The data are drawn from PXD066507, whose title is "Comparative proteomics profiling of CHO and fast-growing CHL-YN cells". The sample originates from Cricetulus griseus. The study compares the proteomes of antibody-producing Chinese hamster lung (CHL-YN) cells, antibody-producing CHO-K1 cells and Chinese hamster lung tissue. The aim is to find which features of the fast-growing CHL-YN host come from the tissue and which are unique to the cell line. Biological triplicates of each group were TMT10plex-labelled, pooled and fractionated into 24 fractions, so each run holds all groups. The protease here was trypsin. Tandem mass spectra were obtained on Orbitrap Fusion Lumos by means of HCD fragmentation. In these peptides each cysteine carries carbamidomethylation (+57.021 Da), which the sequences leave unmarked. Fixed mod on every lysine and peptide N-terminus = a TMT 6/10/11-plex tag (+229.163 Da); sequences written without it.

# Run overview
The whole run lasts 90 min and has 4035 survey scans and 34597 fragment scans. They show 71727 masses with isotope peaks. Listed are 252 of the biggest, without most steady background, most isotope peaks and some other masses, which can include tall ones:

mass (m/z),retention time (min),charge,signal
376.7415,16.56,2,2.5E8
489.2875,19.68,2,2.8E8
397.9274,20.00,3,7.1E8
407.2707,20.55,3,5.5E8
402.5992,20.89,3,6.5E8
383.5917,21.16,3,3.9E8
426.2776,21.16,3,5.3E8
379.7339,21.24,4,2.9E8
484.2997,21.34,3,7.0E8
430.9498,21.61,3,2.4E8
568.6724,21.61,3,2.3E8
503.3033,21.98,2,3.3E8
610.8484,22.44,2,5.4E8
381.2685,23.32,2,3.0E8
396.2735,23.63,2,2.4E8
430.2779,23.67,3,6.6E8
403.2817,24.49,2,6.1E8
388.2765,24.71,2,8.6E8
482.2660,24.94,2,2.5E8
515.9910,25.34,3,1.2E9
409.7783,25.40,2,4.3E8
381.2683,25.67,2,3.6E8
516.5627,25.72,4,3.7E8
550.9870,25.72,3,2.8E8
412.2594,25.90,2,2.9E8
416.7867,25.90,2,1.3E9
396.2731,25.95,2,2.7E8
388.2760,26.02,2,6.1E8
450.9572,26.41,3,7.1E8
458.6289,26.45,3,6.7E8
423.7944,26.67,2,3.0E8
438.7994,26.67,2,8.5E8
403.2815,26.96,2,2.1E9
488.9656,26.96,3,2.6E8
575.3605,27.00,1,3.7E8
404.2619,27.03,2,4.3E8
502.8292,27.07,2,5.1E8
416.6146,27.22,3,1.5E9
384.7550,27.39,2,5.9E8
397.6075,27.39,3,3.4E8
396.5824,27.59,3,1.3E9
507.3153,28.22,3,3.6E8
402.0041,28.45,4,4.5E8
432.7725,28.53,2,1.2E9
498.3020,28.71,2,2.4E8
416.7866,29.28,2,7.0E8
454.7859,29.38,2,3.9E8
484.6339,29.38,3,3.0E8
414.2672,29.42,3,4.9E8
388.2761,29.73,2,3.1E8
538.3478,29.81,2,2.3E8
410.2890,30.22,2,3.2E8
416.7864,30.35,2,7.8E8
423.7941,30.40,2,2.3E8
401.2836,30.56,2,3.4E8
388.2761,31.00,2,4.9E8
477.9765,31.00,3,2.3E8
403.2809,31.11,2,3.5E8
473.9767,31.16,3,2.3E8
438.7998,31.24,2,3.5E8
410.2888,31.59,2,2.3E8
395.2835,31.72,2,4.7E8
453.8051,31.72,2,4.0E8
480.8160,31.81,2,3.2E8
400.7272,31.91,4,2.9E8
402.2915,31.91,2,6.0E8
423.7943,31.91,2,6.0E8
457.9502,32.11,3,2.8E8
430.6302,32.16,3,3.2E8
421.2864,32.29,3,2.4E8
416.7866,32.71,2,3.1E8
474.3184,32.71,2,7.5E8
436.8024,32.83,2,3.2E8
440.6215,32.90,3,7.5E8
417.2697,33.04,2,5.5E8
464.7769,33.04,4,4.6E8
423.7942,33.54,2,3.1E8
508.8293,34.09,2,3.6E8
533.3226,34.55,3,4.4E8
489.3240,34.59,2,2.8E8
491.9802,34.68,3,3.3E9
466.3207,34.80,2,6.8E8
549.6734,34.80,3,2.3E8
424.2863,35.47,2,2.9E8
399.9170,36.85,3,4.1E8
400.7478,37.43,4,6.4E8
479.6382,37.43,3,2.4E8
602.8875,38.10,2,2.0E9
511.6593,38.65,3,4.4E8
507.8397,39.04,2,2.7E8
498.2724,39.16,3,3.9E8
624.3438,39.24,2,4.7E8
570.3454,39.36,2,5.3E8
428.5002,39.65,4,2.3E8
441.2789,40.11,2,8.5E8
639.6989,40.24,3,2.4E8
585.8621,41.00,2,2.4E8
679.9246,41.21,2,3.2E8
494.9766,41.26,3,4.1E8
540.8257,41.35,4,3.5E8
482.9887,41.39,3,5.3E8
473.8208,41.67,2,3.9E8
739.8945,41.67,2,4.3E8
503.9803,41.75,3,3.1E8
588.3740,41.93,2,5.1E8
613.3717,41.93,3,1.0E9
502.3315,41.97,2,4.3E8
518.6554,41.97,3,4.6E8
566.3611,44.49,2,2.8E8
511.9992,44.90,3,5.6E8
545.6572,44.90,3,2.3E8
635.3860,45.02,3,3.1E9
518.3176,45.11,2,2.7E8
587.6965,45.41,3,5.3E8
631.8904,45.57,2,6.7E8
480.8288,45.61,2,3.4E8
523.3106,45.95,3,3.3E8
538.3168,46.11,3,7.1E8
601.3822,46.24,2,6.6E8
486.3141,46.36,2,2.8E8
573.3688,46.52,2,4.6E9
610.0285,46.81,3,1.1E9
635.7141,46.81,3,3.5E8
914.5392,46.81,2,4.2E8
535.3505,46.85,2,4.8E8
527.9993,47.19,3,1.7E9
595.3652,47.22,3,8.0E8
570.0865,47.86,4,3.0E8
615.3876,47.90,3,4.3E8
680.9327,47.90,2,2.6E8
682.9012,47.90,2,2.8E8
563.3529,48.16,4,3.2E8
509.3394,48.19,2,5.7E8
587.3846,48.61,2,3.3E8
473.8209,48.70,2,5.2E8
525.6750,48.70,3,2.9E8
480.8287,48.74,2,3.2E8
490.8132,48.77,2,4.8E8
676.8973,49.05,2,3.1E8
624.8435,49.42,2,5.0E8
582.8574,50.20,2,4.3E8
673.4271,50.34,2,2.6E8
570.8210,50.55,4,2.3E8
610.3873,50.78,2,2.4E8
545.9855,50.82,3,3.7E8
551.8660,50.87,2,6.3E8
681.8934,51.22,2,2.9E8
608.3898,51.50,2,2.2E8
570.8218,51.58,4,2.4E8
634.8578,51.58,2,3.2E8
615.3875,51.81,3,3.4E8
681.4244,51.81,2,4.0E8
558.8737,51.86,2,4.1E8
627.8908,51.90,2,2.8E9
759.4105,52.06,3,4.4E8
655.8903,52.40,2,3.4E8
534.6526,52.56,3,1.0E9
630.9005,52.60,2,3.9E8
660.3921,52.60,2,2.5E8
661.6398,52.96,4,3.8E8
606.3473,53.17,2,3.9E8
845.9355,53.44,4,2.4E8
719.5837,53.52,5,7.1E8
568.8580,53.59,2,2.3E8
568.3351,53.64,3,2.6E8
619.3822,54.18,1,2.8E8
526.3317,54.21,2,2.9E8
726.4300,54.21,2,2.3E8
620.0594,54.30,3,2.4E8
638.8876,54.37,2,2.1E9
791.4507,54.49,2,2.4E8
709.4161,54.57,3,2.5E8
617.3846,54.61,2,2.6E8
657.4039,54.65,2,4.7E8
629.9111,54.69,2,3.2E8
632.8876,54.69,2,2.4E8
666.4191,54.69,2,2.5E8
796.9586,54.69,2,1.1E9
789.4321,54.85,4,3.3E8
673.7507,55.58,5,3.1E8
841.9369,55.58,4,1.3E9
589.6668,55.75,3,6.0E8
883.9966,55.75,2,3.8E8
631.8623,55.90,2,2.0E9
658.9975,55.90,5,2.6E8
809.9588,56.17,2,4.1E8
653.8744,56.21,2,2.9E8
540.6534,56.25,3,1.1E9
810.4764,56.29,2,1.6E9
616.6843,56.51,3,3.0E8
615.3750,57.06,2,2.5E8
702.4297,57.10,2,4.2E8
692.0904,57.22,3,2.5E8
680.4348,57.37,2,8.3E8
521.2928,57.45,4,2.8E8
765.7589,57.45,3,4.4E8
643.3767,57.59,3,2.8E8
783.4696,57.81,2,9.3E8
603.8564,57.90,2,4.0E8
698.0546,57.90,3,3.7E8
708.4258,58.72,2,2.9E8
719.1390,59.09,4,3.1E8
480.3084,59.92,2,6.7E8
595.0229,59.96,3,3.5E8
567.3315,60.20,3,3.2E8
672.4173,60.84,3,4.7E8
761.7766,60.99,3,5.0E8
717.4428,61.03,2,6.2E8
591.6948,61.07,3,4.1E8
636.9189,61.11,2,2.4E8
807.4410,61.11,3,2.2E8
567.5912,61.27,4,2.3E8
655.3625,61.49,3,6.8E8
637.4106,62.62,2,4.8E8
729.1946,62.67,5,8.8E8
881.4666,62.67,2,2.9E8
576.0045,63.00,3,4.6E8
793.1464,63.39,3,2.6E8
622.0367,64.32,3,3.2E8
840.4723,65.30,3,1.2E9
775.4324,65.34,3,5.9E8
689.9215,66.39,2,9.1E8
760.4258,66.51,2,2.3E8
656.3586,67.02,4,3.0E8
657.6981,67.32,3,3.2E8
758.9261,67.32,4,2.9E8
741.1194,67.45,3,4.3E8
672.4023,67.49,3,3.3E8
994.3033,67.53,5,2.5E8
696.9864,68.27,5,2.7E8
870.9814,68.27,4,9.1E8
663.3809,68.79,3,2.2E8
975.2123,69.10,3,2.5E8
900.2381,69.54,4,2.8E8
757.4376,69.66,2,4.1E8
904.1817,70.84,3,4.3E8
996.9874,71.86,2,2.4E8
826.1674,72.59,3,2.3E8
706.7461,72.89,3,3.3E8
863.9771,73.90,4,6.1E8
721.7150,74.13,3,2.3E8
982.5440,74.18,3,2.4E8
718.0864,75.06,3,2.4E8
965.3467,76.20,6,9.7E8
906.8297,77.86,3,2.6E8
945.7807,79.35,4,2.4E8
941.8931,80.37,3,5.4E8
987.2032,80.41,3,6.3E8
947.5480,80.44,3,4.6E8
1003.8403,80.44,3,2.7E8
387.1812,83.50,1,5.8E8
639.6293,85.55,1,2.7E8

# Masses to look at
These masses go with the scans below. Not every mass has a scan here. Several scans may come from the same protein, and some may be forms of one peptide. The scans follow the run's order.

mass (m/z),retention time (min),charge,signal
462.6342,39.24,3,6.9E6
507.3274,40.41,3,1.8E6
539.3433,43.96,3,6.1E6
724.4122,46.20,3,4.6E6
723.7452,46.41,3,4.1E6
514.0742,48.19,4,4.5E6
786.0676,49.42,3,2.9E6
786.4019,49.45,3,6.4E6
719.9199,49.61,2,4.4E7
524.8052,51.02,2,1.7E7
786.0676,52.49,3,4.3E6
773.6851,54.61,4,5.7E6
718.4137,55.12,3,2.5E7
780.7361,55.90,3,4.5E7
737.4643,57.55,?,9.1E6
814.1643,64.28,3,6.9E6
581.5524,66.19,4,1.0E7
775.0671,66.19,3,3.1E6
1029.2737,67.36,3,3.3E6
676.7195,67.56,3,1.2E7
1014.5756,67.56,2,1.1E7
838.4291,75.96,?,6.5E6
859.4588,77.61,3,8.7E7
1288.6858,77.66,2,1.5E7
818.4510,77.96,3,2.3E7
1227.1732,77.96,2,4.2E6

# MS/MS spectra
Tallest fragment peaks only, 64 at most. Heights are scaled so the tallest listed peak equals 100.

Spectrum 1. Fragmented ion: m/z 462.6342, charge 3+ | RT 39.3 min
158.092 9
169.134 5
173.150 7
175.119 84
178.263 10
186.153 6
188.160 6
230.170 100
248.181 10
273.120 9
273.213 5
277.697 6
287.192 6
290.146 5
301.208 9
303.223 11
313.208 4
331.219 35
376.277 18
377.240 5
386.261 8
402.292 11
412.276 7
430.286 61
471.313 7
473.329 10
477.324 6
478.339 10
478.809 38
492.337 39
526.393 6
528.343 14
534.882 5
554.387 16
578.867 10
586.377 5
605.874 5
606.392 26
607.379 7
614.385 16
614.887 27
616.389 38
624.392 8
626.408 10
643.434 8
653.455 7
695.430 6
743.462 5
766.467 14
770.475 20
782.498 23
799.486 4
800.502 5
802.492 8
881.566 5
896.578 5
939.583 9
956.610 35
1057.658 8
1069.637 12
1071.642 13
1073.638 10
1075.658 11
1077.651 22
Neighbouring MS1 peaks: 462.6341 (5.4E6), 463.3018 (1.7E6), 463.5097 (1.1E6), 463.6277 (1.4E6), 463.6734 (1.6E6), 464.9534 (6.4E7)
Ions assigned:
230.170  tag ion
175.119  y1
430.286  b2
492.337  b5 2+
478.809  y6 2+
331.219  b1
956.610  y6
606.392  b7 2+
782.498  int PVKID
554.387  int PVK
528.343  y7 2+
402.292  a2
303.223  a1
626.408  b4
939.583  y6-NH3
158.092  y1-NH3
273.120  y2-NH3
412.276  b2-H2O
653.455  int VPVK
287.192  y5 3+
743.462  y4-NH3
586.377  int KID
290.146  y2
Assignment: TVPVKIDR
Confidence in the match: 99%

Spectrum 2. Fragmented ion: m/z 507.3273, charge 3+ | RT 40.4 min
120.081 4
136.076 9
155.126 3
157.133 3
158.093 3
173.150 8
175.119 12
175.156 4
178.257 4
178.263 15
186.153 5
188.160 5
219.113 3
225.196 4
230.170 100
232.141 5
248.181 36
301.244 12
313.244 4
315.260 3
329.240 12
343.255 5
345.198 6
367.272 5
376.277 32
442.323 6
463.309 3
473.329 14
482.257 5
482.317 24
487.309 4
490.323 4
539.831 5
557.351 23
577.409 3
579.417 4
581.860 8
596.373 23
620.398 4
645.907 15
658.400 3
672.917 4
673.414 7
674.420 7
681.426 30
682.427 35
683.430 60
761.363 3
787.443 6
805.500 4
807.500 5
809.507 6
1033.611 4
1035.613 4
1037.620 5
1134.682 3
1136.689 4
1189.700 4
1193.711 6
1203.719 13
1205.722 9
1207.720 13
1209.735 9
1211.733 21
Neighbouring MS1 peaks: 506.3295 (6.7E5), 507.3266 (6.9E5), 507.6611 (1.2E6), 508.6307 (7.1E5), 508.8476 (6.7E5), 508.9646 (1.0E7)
Ions assigned:
230.170  tag ion
376.277  y1
482.317  y4 2+
557.351  b3
596.373  y6 2+
301.244  a1
329.240  b1
442.323  b2
787.443  b5
367.272  y2 2+
539.831  y5 2+
658.400  b4
Assignment: VLDTEKK
Confidence in the match: 99%

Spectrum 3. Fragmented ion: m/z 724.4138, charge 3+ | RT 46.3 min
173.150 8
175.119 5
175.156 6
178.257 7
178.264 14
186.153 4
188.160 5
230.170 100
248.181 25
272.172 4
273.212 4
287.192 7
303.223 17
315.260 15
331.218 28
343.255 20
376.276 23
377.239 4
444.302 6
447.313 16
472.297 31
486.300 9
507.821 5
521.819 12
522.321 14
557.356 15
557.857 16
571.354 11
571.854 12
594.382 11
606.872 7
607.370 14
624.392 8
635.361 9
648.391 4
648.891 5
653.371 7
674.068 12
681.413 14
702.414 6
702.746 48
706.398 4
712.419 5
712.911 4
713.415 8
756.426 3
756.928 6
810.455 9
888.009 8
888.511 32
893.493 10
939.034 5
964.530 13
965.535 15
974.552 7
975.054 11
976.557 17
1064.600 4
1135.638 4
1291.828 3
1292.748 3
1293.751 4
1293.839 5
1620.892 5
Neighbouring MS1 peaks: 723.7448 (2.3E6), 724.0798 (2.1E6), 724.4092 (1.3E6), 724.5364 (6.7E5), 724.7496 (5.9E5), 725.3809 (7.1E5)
Ions assigned:
230.170  tag ion
702.746  parent-CH4SO 3+ isotope
331.218  b1
376.276  y1
303.223  a1
447.313  y2
965.535  y7-CH4SO isotope
522.321  b6 2+ isotope
607.370  b8 2+ isotope
681.413  y4
964.530  y7-CH4SO
571.854  b7 2+ isotope
521.819  b6 2+
571.354  b7 2+
594.382  y3
893.493  y6-CH4SO
810.455  y5
486.300  b5 2+
606.872  b8 2+
702.414  parent-CH4SO 3+
712.419  int PGKEA
Assignment: TPGKEAVAM(+15.99)ESFAK picked at isotope +2
Confidence in the match: 99%

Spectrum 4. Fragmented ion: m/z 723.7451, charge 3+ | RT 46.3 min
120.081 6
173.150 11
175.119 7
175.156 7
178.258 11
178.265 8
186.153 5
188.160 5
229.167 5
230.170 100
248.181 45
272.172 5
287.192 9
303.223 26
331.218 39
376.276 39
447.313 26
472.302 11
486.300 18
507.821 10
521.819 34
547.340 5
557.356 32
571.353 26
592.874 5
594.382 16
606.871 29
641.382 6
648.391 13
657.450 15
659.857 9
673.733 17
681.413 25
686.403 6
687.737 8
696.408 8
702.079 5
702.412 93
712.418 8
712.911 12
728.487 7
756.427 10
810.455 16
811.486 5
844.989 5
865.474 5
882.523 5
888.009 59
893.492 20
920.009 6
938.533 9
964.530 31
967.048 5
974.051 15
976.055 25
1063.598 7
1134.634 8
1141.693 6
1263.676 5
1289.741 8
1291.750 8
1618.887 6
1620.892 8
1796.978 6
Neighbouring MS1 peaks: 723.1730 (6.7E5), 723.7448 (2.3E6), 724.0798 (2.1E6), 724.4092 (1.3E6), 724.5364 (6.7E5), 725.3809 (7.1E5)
Ions assigned:
230.170  tag ion
702.412  parent-CH4SO 3+
888.009  y13-CH4SO 2+
331.218  b1
376.276  y1
521.819  b6 2+
964.530  y7-CH4SO
606.871  b8 2+
447.313  y2
303.223  a1
571.353  b7 2+
681.413  y4
893.492  y6-CH4SO
486.300  b5 2+
810.455  y5
594.382  y3
1134.634  y9-CH4SO
712.418  int PGKEA
1063.598  y8-CH4SO
920.009  y13 2+
120.081  Imm-F
641.382  int PGKE
1141.693  b7
811.486  int PGKEAV
1263.676  y10-CH4SO
Assignment: TPGKEAVAM(+15.99)ESFAK
Confidence in the match: 99%

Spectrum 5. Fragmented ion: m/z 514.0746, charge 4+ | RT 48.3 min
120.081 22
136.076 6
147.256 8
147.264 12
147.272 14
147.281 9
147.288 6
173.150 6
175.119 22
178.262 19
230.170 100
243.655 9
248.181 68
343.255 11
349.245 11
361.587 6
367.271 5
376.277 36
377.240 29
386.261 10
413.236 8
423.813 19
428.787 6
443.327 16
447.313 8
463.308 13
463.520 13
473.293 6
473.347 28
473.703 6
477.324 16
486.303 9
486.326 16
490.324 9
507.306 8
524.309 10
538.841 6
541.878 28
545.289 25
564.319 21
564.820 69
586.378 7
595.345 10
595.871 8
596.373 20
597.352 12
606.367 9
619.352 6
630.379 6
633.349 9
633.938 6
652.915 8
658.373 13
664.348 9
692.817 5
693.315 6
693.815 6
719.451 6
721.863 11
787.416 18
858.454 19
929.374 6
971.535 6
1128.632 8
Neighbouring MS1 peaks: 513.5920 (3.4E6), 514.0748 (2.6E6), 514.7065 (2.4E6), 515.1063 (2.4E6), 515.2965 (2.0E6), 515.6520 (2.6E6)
Ions assigned:
230.170  tag ion
376.277  y1
473.347  y4 2+
541.878  y5 2+
545.289  b4
423.813  y3 2+
858.454  b7
787.416  b6
658.373  b5
413.236  b3-H2O
361.587  y5 3+
630.379  a5
971.535  b8
633.938  y7 2+
367.271  y2 2+
Assignment: GSGNLEAIHVIKK
Confidence in the match: 99%

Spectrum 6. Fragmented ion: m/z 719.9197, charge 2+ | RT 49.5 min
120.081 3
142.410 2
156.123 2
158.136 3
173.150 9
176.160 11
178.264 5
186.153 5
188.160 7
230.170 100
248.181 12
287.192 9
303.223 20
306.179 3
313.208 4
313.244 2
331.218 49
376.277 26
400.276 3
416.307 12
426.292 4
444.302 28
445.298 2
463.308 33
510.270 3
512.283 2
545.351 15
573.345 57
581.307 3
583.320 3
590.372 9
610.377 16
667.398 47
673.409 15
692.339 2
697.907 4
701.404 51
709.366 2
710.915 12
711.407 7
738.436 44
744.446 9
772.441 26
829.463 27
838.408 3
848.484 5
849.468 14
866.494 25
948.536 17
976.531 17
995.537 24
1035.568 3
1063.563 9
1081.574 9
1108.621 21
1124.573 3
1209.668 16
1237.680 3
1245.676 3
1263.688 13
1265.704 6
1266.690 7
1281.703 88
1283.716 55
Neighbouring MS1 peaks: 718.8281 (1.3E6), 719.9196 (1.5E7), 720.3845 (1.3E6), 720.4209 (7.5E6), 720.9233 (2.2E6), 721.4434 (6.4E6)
Ions assigned:
230.170  tag ion
573.345  b3
701.404  b4
331.218  b1
667.398  y4
738.436  y5
463.308  y2
444.302  b2
829.463  b6
772.441  b5
376.277  y1
866.494  y6
995.537  y7
1108.621  y8
303.223  a1
976.531  b7
948.536  a7
610.377  y3
545.351  a3
673.409  a4
849.468  y6-NH3
416.307  a2
710.915  parent-H2O 2+
1063.563  b8
744.446  a5
711.407  parent-NH3 2+
848.484  y6-H2O
426.292  b2-H2O
1035.568  a8
120.081  Imm-F
445.298  y2-H2O
Assignment: TLEQAGFSK
Confidence in the match: 99%

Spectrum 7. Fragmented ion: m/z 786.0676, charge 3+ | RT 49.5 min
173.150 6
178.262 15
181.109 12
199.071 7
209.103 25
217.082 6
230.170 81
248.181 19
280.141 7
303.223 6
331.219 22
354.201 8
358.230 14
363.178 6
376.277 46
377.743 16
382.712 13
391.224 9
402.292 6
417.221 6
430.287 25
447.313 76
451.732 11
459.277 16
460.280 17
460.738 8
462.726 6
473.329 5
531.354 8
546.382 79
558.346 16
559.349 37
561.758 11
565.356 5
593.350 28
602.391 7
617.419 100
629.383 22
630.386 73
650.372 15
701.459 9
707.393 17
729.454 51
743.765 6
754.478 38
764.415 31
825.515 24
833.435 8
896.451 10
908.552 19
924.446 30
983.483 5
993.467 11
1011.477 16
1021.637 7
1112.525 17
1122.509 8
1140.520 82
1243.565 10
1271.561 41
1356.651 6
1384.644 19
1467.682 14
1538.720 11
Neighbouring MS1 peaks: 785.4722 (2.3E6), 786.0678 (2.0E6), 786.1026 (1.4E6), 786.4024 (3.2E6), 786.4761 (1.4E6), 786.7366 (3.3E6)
Ions assigned:
617.419  y4
1140.520  b9
230.170  tag ion
546.382  y3
447.313  y2
376.277  y1
1271.561  b10
754.478  y5
764.415  b6
924.446  b7
593.350  b3
209.103  int AH
430.287  b2
825.515  y6
331.219  b1
908.552  y7-CH4SO
1384.644  b11
707.393  b5
1112.525  a9
377.743  y5 2+
1011.477  b8
650.372  b4
1467.682  b12-CH4SO
181.109  int AH-CO
1538.720  b13-CH4SO
993.467  b8-H2O
896.451  a7
1243.565  a10
1122.509  b9-H2O
280.141  int AHA
1021.637  y8-CH4SO
199.071  int SE-H2O
217.082  int SE
1356.651  a11
303.223  a1
402.292  a2
983.483  a8
565.356  a3
Assignment: TVYGGGCSEMLM(+15.99)AHAVAK
Confidence in the match: 98%

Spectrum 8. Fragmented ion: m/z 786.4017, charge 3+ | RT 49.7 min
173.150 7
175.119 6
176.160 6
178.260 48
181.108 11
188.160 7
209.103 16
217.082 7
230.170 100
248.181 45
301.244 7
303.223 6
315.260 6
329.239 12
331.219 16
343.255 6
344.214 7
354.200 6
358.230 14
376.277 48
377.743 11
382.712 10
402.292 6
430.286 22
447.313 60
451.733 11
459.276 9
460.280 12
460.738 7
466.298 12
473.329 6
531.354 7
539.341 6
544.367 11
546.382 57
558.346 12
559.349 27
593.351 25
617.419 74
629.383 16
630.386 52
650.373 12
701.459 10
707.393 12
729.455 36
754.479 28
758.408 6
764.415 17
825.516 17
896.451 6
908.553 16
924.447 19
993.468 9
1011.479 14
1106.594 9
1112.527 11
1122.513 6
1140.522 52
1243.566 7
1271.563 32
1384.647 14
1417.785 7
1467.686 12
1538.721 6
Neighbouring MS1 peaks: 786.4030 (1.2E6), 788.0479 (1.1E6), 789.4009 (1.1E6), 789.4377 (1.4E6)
Ions assigned:
230.170  tag ion
617.419  y4
447.313  y2
546.382  y3
1140.522  b9
376.277  y1
1271.563  b10
754.479  y5
593.351  b3
430.286  b2
924.447  b7
764.415  b6
825.516  y6
908.553  y7-CH4SO
331.219  b1
209.103  int AH
1384.647  b11
1011.479  b8
1467.686  b12-CH4SO
650.373  b4
707.393  b5
1112.527  a9
377.743  y5 2+
181.108  int AH-CO
993.468  b8-H2O
217.082  int SE
1243.566  a10
1538.721  b13-CH4SO
896.451  a7
402.292  a2
303.223  a1
1122.513  b9-H2O
Assignment: TVYGGGCSEMLM(+15.99)AHAVAK picked at isotope +1
Confidence in the match: 99%

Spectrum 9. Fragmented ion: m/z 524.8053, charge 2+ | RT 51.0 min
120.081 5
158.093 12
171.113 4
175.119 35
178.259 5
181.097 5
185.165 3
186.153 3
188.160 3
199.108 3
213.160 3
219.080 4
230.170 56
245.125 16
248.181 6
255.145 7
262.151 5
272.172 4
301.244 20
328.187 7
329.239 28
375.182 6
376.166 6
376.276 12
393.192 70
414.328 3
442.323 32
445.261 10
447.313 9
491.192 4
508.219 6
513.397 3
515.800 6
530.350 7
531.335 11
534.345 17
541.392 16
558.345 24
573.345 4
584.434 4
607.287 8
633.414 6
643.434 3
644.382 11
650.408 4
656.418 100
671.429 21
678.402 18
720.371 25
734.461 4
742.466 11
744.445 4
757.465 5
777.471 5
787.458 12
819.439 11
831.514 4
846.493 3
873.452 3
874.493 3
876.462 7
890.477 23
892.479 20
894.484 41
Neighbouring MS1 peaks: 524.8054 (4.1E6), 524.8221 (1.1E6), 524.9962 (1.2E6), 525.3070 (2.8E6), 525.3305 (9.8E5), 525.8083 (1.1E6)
Ions assigned:
656.418  b4
393.192  y3
230.170  tag ion
175.119  y1
442.323  b2
329.239  b1
720.371  y6
301.244  a1
541.392  b3
245.125  y2-NH3
787.458  b5
158.093  y1-NH3
607.287  y5
328.187  int LVD
515.800  parent-H2O 2+
375.182  y3-H2O
376.166  y3-NH3
508.219  y4
262.151  y2
491.192  y4-NH3
219.080  int MS
185.165  int LV-CO
874.493  b6
213.160  int LV
846.493  a6
414.328  a2
513.397  a3
Assignment: VLVDMSR
Confidence in the match: 99%

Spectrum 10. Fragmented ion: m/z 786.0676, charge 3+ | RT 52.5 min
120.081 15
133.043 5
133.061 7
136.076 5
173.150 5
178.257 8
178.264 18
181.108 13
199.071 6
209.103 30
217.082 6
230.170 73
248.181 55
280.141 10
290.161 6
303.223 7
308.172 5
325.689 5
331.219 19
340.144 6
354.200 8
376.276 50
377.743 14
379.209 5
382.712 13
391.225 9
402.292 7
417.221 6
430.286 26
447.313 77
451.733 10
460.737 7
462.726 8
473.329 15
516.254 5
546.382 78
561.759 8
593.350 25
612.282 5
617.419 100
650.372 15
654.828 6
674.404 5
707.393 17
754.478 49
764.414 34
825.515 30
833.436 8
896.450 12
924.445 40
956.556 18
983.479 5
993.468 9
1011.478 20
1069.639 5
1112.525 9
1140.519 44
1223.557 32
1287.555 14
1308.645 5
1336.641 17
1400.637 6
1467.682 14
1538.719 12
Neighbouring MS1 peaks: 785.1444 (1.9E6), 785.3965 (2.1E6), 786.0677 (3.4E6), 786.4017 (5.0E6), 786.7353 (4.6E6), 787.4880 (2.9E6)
Same precursor as scan 7, but 3 min later. A modification may sit on another residue here, which would move the fragments between the two sites. The peaks in common include scan 7's b9, y1, y2, y3, y4, y5, y5 2+ and y6.
Ions assigned:
617.419  y4
546.382  y3
447.313  y2
230.170  tag ion
376.276  y1
754.478  y5
1140.519  b9
924.445  b7
764.414  b6
1223.557  b10-CH4SO
209.103  int AH
825.515  y6
430.286  b2
593.350  b3
1011.478  b8
331.219  b1
956.556  y7
1336.641  b11-CH4SO
707.393  b5
650.372  b4
1467.682  b12-CH4SO
377.743  y5 2+
1287.555  b10
181.108  int AH-CO
1538.719  b13-CH4SO
896.450  a7
280.141  int AHA
1112.525  a9
993.468  b8-H2O
303.223  a1
402.292  a2
1400.637  b11
340.144  int MAH
217.082  int SE
199.071  int SE-H2O
379.209  int AHAV
1069.639  y8
136.076  Imm-Y
308.172  int HAV
983.479  a8
133.043  Imm-C(cam)
Assignment: TVYGGGCSEM(+15.99)LMAHAVAK
Confidence in the match: 99%

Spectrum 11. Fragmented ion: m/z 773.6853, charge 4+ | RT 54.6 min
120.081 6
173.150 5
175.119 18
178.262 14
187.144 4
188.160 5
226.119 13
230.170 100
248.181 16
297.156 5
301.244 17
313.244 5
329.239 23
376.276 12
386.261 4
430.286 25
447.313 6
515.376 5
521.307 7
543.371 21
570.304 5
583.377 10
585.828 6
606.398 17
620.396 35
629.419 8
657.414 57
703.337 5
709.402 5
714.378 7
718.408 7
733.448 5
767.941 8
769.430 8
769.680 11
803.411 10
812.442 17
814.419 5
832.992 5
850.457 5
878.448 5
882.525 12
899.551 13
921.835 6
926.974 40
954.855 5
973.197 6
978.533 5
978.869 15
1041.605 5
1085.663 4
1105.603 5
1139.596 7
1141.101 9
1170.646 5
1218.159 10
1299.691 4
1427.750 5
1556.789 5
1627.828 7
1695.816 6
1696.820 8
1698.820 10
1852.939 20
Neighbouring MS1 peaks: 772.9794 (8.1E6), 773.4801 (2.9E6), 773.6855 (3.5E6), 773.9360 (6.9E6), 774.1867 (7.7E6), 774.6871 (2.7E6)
Ions assigned:
230.170  tag ion
657.414  b4
926.974  y13 2+
620.396  b7 2+
430.286  b2
329.239  b1
543.371  b3
1852.939  y13
175.119  y1
301.244  a1
812.442  y16 3+
226.119  int PQ
882.525  b6
769.680  parent-NH3 4+ isotope
583.377  int PQK
1218.159  y16 2+
629.419  a4
769.430  parent-NH3 4+
521.307  y6 2+
714.378  y9 2+
1627.828  y11
921.835  y19 3+
585.828  y7 2+
120.081  Imm-F
1427.750  y9
814.419  y11 2+
570.304  y4
832.992  b11 2+
850.457  y17 3+
515.376  a3
1105.603  y14 2+
1170.646  y7
878.448  y12 2+
297.156  int PQA
1556.789  y10
1041.605  y6
1299.691  y8
Assignment: VTLNPQKPQAEQEENKFTFR
Confidence in the match: 99%

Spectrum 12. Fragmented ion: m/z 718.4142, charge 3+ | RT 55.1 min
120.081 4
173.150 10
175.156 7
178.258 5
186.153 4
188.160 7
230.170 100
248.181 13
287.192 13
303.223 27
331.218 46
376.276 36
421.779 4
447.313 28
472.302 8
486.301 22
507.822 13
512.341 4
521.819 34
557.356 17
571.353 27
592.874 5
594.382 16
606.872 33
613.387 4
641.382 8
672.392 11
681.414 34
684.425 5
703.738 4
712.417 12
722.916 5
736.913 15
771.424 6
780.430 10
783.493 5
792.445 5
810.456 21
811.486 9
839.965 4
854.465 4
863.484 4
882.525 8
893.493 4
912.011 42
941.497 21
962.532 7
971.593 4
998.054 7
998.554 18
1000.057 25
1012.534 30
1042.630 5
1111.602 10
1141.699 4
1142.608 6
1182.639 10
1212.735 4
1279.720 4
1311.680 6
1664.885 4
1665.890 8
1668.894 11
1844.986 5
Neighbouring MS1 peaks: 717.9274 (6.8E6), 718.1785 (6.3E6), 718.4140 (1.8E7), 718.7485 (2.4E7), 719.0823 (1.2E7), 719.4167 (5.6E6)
Relative to scan 4, the neutral mass is about 15.99 Da lighter. Shared peaks include that scan's b7, b7 2+, b8 2+, y1, y2, y3, y4 and y5. Moved by the same mass, divided by the ion's charge: that scan's y13 2+ to 912.011.
Ions assigned:
230.170  tag ion
331.218  b1
912.011  y13 2+
376.276  y1
681.414  y4
521.819  b6 2+
606.872  b8 2+
1012.534  y7
447.313  y2
571.353  b7 2+
303.223  a1
486.301  b5 2+
810.456  y5
941.497  y6
594.382  y3
736.913  b10 2+
712.417  parent-H2O 3+
672.392  b9 2+
780.430  b11 2+
1111.602  y8
1182.639  y9
811.486  int PGKEAV
641.382  int PGKE
771.424  b11-H2O 2+
1311.680  y10
792.445  y5-H2O
1042.630  b6
971.593  b5
1212.735  b8
512.341  int PGK
1141.699  b7
863.484  y12 2+
421.779  b4 2+
120.081  Imm-F
Assignment: TPGKEAVAMESFAK
Confidence in the match: 99%

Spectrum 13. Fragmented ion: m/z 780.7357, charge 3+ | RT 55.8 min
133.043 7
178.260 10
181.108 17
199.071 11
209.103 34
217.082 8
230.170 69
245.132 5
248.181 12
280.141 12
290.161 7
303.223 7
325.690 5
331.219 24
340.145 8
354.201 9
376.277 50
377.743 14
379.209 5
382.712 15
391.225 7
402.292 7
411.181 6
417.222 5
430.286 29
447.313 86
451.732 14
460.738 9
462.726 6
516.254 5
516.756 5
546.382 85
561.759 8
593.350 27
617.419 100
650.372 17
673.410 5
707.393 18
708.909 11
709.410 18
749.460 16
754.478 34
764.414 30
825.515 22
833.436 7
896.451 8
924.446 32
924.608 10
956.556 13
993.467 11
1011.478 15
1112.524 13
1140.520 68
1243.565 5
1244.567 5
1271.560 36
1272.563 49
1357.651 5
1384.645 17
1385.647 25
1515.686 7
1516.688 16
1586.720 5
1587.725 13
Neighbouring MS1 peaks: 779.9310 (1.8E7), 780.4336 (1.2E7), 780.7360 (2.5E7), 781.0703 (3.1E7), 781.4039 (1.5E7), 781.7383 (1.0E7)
Against scan 7, the neutral mass is about 16.00 Da lighter. Recurring here: scan 7's b11, y1, y2, y3, y4, y5, y5 2+ and y6.
Ions assigned:
617.419  y4
447.313  y2
546.382  y3
230.170  tag ion
1140.520  b9
376.277  y1
1272.563  b10 isotope
1271.560  b10
209.103  int AH
754.478  y5
924.446  b7
764.414  b6
430.286  b2
593.350  b3
1385.647  b11 isotope
331.219  b1
825.515  y6
707.393  b5
1384.645  b11
650.372  b4
181.108  int AH-CO
1011.478  b8
377.743  y5 2+
1112.524  a9
956.556  y7
280.141  int AHA
993.467  b8-H2O
199.071  int SE-H2O
340.145  int MAH
217.082  int SE
896.451  a7
303.223  a1
133.043  Imm-C(cam)
402.292  a2
1515.686  b12
411.181  int MAHA
1244.567  a10 isotope
1243.565  a10
379.209  int AHAV
1586.720  b13
245.132  int ML
Assignment: TVYGGGCSEMLMAHAVAK
Confidence in the match: 99%

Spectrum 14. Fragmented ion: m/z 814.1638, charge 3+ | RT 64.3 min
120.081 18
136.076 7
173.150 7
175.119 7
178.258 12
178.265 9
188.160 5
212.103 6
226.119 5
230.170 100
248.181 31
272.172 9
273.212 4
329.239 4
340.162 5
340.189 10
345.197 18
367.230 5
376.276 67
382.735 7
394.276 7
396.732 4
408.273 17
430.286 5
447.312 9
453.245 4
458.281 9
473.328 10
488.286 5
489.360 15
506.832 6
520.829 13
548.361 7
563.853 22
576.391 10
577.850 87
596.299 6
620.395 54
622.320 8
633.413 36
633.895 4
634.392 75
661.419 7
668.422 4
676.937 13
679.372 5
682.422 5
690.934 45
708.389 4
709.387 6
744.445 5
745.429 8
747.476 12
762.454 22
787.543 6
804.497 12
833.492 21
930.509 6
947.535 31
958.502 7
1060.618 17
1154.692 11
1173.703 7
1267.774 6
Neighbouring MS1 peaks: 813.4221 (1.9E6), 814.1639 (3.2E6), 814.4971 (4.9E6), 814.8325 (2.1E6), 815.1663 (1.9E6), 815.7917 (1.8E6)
Ions assigned:
230.170  tag ion
577.850  b6 2+
634.392  b7 2+
376.276  y1
690.934  b8 2+
633.413  y4
947.535  y7
762.454  y5
833.492  y6
345.197  b1
408.273  b3 2+
1060.618  y8
489.360  y2
520.829  b5 2+
747.476  b9 2+
804.497  b10 2+
1154.692  b6
576.391  y3
458.281  b2
745.429  y5-NH3
1173.703  y9
787.543  a3
930.509  y7-NH3
1267.774  b7
430.286  a2
682.422  b8-NH3 2+
340.162  int PQN
226.119  int PQ
744.445  y5-H2O
453.245  int PQNL
Assignment: DLKPQNLLINAEGSIK
Confidence in the match: 99%

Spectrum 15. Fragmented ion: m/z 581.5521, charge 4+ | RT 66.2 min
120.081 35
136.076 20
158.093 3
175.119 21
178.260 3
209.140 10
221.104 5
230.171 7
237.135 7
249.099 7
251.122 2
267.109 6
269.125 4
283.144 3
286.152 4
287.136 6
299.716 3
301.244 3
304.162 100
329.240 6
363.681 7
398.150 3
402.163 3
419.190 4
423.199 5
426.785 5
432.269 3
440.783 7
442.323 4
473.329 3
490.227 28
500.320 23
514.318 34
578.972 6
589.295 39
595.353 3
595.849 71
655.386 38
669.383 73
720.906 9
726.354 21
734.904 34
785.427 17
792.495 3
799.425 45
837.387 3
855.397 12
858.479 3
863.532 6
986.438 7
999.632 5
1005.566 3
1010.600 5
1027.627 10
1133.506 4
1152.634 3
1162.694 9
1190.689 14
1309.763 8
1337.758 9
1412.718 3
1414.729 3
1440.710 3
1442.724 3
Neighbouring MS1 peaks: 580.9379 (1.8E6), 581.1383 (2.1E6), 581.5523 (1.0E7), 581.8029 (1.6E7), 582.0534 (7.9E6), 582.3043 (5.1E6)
Ions assigned:
304.162  y2
669.383  b10 2+
595.849  b9 2+
799.425  b12 2+
589.295  y5
120.081  Imm-F
514.318  b8 2+
734.904  b11 2+
490.227  y4
726.354  y6
175.119  y1
136.076  Imm-Y
1190.689  b9
855.397  y7
209.140  int HV-CO
1027.627  b8
1162.694  a9
1337.758  b10
1309.763  a10
363.681  y6 2+
237.135  int HV
986.438  y8
230.171  tag ion
440.783  b7 2+
249.099  int EH-H2O
267.109  int EH
863.532  b7-NH3
287.136  y2-NH3
329.240  b1
578.972  b13 3+
999.632  a8
1010.600  b8-NH3
423.199  int HVAD
419.190  y3
442.323  b2
1133.506  y9
286.152  y2-H2O
837.387  y7-H2O
158.093  y1-NH3
792.495  b6-NH3
299.716  b3 2+
402.163  y3-NH3
398.150  int MEH
432.269  b7-NH3 2+
301.244  a1
Assignment: VLRPGGAFYFMEHVADER
Confidence in the match: 99%

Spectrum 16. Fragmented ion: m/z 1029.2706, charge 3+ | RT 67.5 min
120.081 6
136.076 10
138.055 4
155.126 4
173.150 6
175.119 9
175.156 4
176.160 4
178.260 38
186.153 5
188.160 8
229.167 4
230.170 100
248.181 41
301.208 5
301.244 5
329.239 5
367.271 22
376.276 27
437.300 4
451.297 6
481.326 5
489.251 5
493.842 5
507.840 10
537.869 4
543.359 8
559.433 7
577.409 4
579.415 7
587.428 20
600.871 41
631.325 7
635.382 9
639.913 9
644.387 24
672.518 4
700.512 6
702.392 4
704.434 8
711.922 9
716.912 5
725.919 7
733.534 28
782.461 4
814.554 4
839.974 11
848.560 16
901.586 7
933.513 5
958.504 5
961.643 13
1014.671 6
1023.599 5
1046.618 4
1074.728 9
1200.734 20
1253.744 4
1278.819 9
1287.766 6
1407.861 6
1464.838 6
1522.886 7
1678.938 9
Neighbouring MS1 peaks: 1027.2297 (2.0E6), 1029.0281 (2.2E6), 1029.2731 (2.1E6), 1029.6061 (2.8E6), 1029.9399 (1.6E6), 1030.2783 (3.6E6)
Ions assigned:
230.170  tag ion
600.871  b8 2+
733.534  y2
376.276  y1
644.387  b9 2+
367.271  y2 2+
587.428  b1
1200.734  b8
848.560  y3
961.643  y4
839.974  b12 2+
136.076  Imm-Y
507.840  b6 2+
1074.728  y5
639.913  y7 2+
1678.938  b12
635.382  b9-H2O 2+
1278.819  y7
543.359  b7 2+
704.434  y8 2+
901.586  b5
725.919  b10 2+
1522.886  y9
559.433  a1
700.512  b2
120.081  Imm-F
451.297  b5 2+
1287.766  b9
1014.671  b6
1407.861  y8
716.912  b10-H2O 2+
481.326  y4 2+
1023.599  parent-NH3 3+
782.461  b11 2+
537.869  y5 2+
672.518  a2
814.554  b4
Assignment: KLGGSLADSYLDEGFLLDKK
Confidence in the match: 99%

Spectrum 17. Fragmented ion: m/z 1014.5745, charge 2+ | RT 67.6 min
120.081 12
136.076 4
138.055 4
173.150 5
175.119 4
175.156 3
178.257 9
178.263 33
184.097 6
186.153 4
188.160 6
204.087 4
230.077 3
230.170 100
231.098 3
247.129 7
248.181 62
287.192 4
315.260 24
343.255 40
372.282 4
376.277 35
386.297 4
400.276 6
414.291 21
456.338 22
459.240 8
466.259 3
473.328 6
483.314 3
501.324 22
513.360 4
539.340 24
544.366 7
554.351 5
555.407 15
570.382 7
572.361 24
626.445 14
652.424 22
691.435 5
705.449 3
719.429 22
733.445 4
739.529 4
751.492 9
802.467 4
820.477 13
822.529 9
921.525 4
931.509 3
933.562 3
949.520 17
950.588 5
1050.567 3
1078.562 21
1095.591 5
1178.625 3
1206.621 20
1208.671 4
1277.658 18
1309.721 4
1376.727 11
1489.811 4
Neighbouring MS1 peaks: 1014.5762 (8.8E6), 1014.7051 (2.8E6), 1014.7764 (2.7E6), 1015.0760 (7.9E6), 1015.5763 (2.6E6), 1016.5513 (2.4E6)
Ions assigned:
230.170  tag ion
343.255  b1
376.277  y1
315.260  a1
539.340  y2
572.361  b4
652.424  y3
501.324  b3
719.429  b5
1078.562  b8
414.291  b2
1206.621  b9
1277.658  b10
949.520  b7
820.477  b6
120.081  Imm-F
1376.727  b11
751.492  y4
822.529  y5
544.366  a4
473.328  a3
691.435  a5
554.351  b4-H2O
950.588  y6
136.076  Imm-Y
1208.671  y8
802.467  b6-H2O
1309.721  y9
1489.811  b12
386.297  a2
921.525  a7
1178.625  a9
931.509  b7-H2O
483.314  b3-H2O
1050.567  a8
933.562  y6-NH3
231.098  int TE
Assignment: LASAFTEEQAVLYK
Confidence in the match: 99%

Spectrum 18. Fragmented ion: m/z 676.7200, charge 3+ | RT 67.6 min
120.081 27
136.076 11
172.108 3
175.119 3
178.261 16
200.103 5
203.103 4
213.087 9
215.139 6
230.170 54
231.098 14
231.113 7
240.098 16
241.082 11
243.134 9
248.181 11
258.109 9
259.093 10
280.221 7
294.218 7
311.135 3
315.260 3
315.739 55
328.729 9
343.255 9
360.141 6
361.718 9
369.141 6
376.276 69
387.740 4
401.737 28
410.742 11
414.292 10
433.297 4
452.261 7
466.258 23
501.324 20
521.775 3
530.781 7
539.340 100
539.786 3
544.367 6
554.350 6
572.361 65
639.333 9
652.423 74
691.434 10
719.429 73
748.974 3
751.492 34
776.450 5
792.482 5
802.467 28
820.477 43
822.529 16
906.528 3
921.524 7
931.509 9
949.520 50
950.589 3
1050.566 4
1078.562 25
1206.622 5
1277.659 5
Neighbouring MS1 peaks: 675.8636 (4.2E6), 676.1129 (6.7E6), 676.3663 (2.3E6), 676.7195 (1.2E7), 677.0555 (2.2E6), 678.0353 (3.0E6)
Same neutral mass as scan 17, in a different charge state and at about the same time. Recurring here: that scan's b9, b10, y1, y2, y3, y4, y5 and y6.
Ions assigned:
539.340  y2
652.423  y3
719.429  b5
376.276  y1
572.361  b4
230.170  tag ion
949.520  b7
820.477  b6
751.492  y4
802.467  b6-H2O
120.081  Imm-F
1078.562  b8
501.324  b3
822.529  y5
240.098  int EQ-H2O
231.098  int TE
241.082  int EE-H2O
136.076  Imm-Y
414.292  b2
691.434  a5
259.093  int EE
343.255  b1
258.109  int EQ
931.509  b7-H2O
213.087  int TE-H2O
921.524  a7
554.350  b4-H2O
360.141  int TEE
544.367  a4
1206.622  b9
200.103  int QA
1277.659  b10
792.482  a6
1050.566  a8
203.103  int TE-CO
315.260  a1
172.108  int QA-CO
950.589  y6
Assignment: LASAFTEEQAVLYK
Confidence in the match: 99%

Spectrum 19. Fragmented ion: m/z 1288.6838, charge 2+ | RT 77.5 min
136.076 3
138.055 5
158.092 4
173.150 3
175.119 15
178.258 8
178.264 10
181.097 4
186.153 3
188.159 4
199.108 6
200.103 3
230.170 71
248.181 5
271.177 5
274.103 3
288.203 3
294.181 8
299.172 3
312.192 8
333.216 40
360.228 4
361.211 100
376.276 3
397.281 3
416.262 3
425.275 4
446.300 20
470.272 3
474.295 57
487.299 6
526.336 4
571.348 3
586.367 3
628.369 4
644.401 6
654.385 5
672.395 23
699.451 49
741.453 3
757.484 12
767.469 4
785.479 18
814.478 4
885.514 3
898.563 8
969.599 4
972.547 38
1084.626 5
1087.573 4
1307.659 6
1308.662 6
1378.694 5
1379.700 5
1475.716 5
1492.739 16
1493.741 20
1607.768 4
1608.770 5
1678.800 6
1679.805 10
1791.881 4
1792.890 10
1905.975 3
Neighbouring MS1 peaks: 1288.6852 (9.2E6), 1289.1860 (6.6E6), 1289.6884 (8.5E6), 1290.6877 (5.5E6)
Ions assigned:
361.211  b1
230.170  tag ion
474.295  b2
699.451  y6
333.216  a1
972.547  y9
672.395  b4
446.300  a2
1493.741  y14 isotope
785.479  b5
1492.739  y14
175.119  y1
757.484  a5
1679.805  y16 isotope
294.181  int LPT-H2O
898.563  b6
312.192  int LPT
1678.800  y16
1308.662  y12 isotope
644.401  a4
1307.659  y12
487.299  y4
199.108  int PT
271.177  y2-NH3
1379.700  y13 isotope
654.385  b4-H2O
1608.770  y15 isotope
1475.716  y14-NH3
1378.694  y13
1084.626  b8
181.097  int PT-H2O
814.478  y7
158.092  y1-NH3
969.599  b7
1087.573  y10
1791.881  y17
767.469  b5-H2O
425.275  int LPTI
1607.768  y15
885.514  y8
288.203  y2
416.262  y3
274.103  int DSA
571.348  b3
586.367  y5
136.076  Imm-Y
470.272  y4-NH3
200.103  int AQ
299.172  int VAQ
Assignment: MLPTIIADNAGYDSADLVAQLR
Confidence in the match: 99%

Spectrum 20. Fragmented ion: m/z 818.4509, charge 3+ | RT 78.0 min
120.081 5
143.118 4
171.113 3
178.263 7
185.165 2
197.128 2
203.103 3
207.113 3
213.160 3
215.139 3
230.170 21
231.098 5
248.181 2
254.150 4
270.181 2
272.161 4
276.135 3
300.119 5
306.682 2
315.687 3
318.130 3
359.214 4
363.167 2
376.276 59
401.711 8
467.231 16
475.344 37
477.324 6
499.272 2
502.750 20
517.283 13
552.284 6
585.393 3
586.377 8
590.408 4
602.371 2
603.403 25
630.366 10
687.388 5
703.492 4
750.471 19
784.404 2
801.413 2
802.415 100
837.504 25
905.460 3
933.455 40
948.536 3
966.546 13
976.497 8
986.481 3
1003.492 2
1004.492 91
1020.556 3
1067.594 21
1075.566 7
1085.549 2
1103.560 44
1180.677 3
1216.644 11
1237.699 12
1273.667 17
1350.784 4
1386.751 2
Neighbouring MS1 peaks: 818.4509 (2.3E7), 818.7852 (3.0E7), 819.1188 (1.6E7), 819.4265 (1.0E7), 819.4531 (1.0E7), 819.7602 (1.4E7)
Ions assigned:
802.415  b6
1004.492  b8
376.276  y1
1103.560  b9
933.455  b7
475.344  y2
837.504  y5
603.403  y3
1067.594  y7
230.170  tag ion
750.471  y4
1273.667  b11
966.546  y6
517.283  b3
1237.699  y9
1216.644  b10
630.366  b4
976.497  a8
586.377  y3-NH3
1075.566  a9
231.098  int TE
687.388  b5
120.081  Imm-F
300.119  int TES-H2O
254.150  int GTI-H2O
272.161  int GTI
143.118  int IG-CO
359.214  b1
1350.784  y10
318.130  int TES
1180.677  y8
948.536  y6-H2O
171.113  int IG
905.460  a7
203.103  int TE-CO
585.393  y3-H2O
276.135  int FQ
215.139  int TI
986.481  b8-H2O
213.160  int VL
270.181  int VLG
363.167  int SFQ
197.128  int TI-H2O
602.371  a4
499.272  b3-H2O
784.404  b6-H2O
1386.751  b12
1085.549  b9-H2O
185.165  int VL-CO
Assignment: EGTIGDMAVLGITESFQVK
Confidence in the match: 99%

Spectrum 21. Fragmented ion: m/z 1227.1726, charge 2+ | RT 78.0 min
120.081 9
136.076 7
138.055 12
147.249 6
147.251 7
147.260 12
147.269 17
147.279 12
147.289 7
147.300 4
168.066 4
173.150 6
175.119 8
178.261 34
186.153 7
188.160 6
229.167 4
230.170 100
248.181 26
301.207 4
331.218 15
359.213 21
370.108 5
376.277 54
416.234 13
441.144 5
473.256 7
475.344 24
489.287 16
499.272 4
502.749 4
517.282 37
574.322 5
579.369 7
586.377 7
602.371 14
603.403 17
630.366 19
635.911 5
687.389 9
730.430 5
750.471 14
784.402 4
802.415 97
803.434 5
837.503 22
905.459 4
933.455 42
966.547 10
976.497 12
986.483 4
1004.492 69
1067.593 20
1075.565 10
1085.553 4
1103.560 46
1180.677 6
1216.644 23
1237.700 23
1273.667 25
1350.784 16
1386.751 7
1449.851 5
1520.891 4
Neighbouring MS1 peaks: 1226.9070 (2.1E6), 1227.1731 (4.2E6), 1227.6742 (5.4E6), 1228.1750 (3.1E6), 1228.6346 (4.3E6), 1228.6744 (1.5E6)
Same neutral mass as scan 20, at another charge and at about the same time. Shared peaks include that scan's y3, y4, y5, y6, y7, y8, y9 and y10.
Ions assigned:
230.170  tag ion
802.415  b6
1004.492  b8
376.277  y1
1103.560  b9
933.455  b7
517.282  b3
1273.667  b11
475.344  y2
1216.644  b10
1237.700  y9
837.503  y5
359.213  b1
1067.593  y7
630.366  b4
603.403  y3
489.287  a3
1350.784  y10
331.218  a1
750.471  y4
602.371  a4
416.234  b2
976.497  a8
966.547  y6
1075.565  a9
120.081  Imm-F
687.389  b5
1386.751  b12
586.377  y3-NH3
1180.677  y8
1449.851  y11
499.272  b3-H2O
1520.891  y12
986.483  b8-H2O
784.402  b6-H2O
1085.553  b9-H2O
905.459  a7
Assignment: EGTIGDMAVLGITESFQVK
Confidence in the match: 99%

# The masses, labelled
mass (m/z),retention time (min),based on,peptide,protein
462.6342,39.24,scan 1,TVPVKIDR,Srp68
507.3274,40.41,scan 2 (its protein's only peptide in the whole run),VLDTEKK,Zc3h8 (rests on one peptide)
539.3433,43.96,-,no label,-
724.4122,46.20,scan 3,TPGKEAVAM(+15.99)ESFAK picked at isotope +2,Cct2
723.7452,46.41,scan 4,TPGKEAVAM(+15.99)ESFAK,Cct2
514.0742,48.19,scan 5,GSGNLEAIHVIKK,Cct2
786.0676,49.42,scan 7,TVYGGGCSEMLM(+15.99)AHAVAK,Cct2
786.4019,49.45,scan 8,TVYGGGCSEMLM(+15.99)AHAVAK picked at isotope +1,Cct2
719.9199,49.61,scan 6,TLEQAGFSK,Tmt1a
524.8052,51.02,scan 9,VLVDMSR,Cct2
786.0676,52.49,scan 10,TVYGGGCSEM(+15.99)LMAHAVAK,Cct2
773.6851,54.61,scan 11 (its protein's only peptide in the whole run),VTLNPQKPQAEQEENKFTFR,Anapc1 (rests on one peptide)
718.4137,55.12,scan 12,TPGKEAVAMESFAK,Cct2
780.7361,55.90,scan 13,TVYGGGCSEMLMAHAVAK,Cct2
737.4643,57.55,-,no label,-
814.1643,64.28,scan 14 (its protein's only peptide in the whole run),DLKPQNLLINAEGSIK,CDK2 (rests on one peptide)
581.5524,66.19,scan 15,VLRPGGAFYFMEHVADER,Tmt1a
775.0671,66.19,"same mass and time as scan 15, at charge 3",VLRPGGAFYFMEHVADER,Tmt1a
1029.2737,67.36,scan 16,KLGGSLADSYLDEGFLLDKK,Cct2
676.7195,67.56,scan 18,LASAFTEEQAVLYK,Srp68
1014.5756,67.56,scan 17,LASAFTEEQAVLYK,Srp68
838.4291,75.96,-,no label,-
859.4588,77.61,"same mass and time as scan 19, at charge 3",MLPTIIADNAGYDSADLVAQLR,Cct2
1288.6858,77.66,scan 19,MLPTIIADNAGYDSADLVAQLR,Cct2
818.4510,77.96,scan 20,EGTIGDMAVLGITESFQVK,Cct2
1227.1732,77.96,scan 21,EGTIGDMAVLGITESFQVK,Cct2

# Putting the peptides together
- Scans 1, 17 and 18: 2 peptides of Signal recognition particle subunit SRP68 (Srp68, A0A9J7GBS4). These scans cover residues 220-233 and 301-308 of its 625 residues.
- Scans 3, 4, 5, 7, 8, 9, 10, 12, 13, 16, 19, 20 and 21: 7 peptides of T-complex protein 1 subunit beta (Cct2, G3HZ42). These scans cover residues 83-89, 192-223, 406-423, 428-441, 445-466 and 482-500 of its 535 residues.
- Scans 6 and 15: 2 peptides of Methyltransferase-like protein 7A (Tmt1a, G3IFM4). These scans cover residues 163-180 and 211-219 of its 244 residues.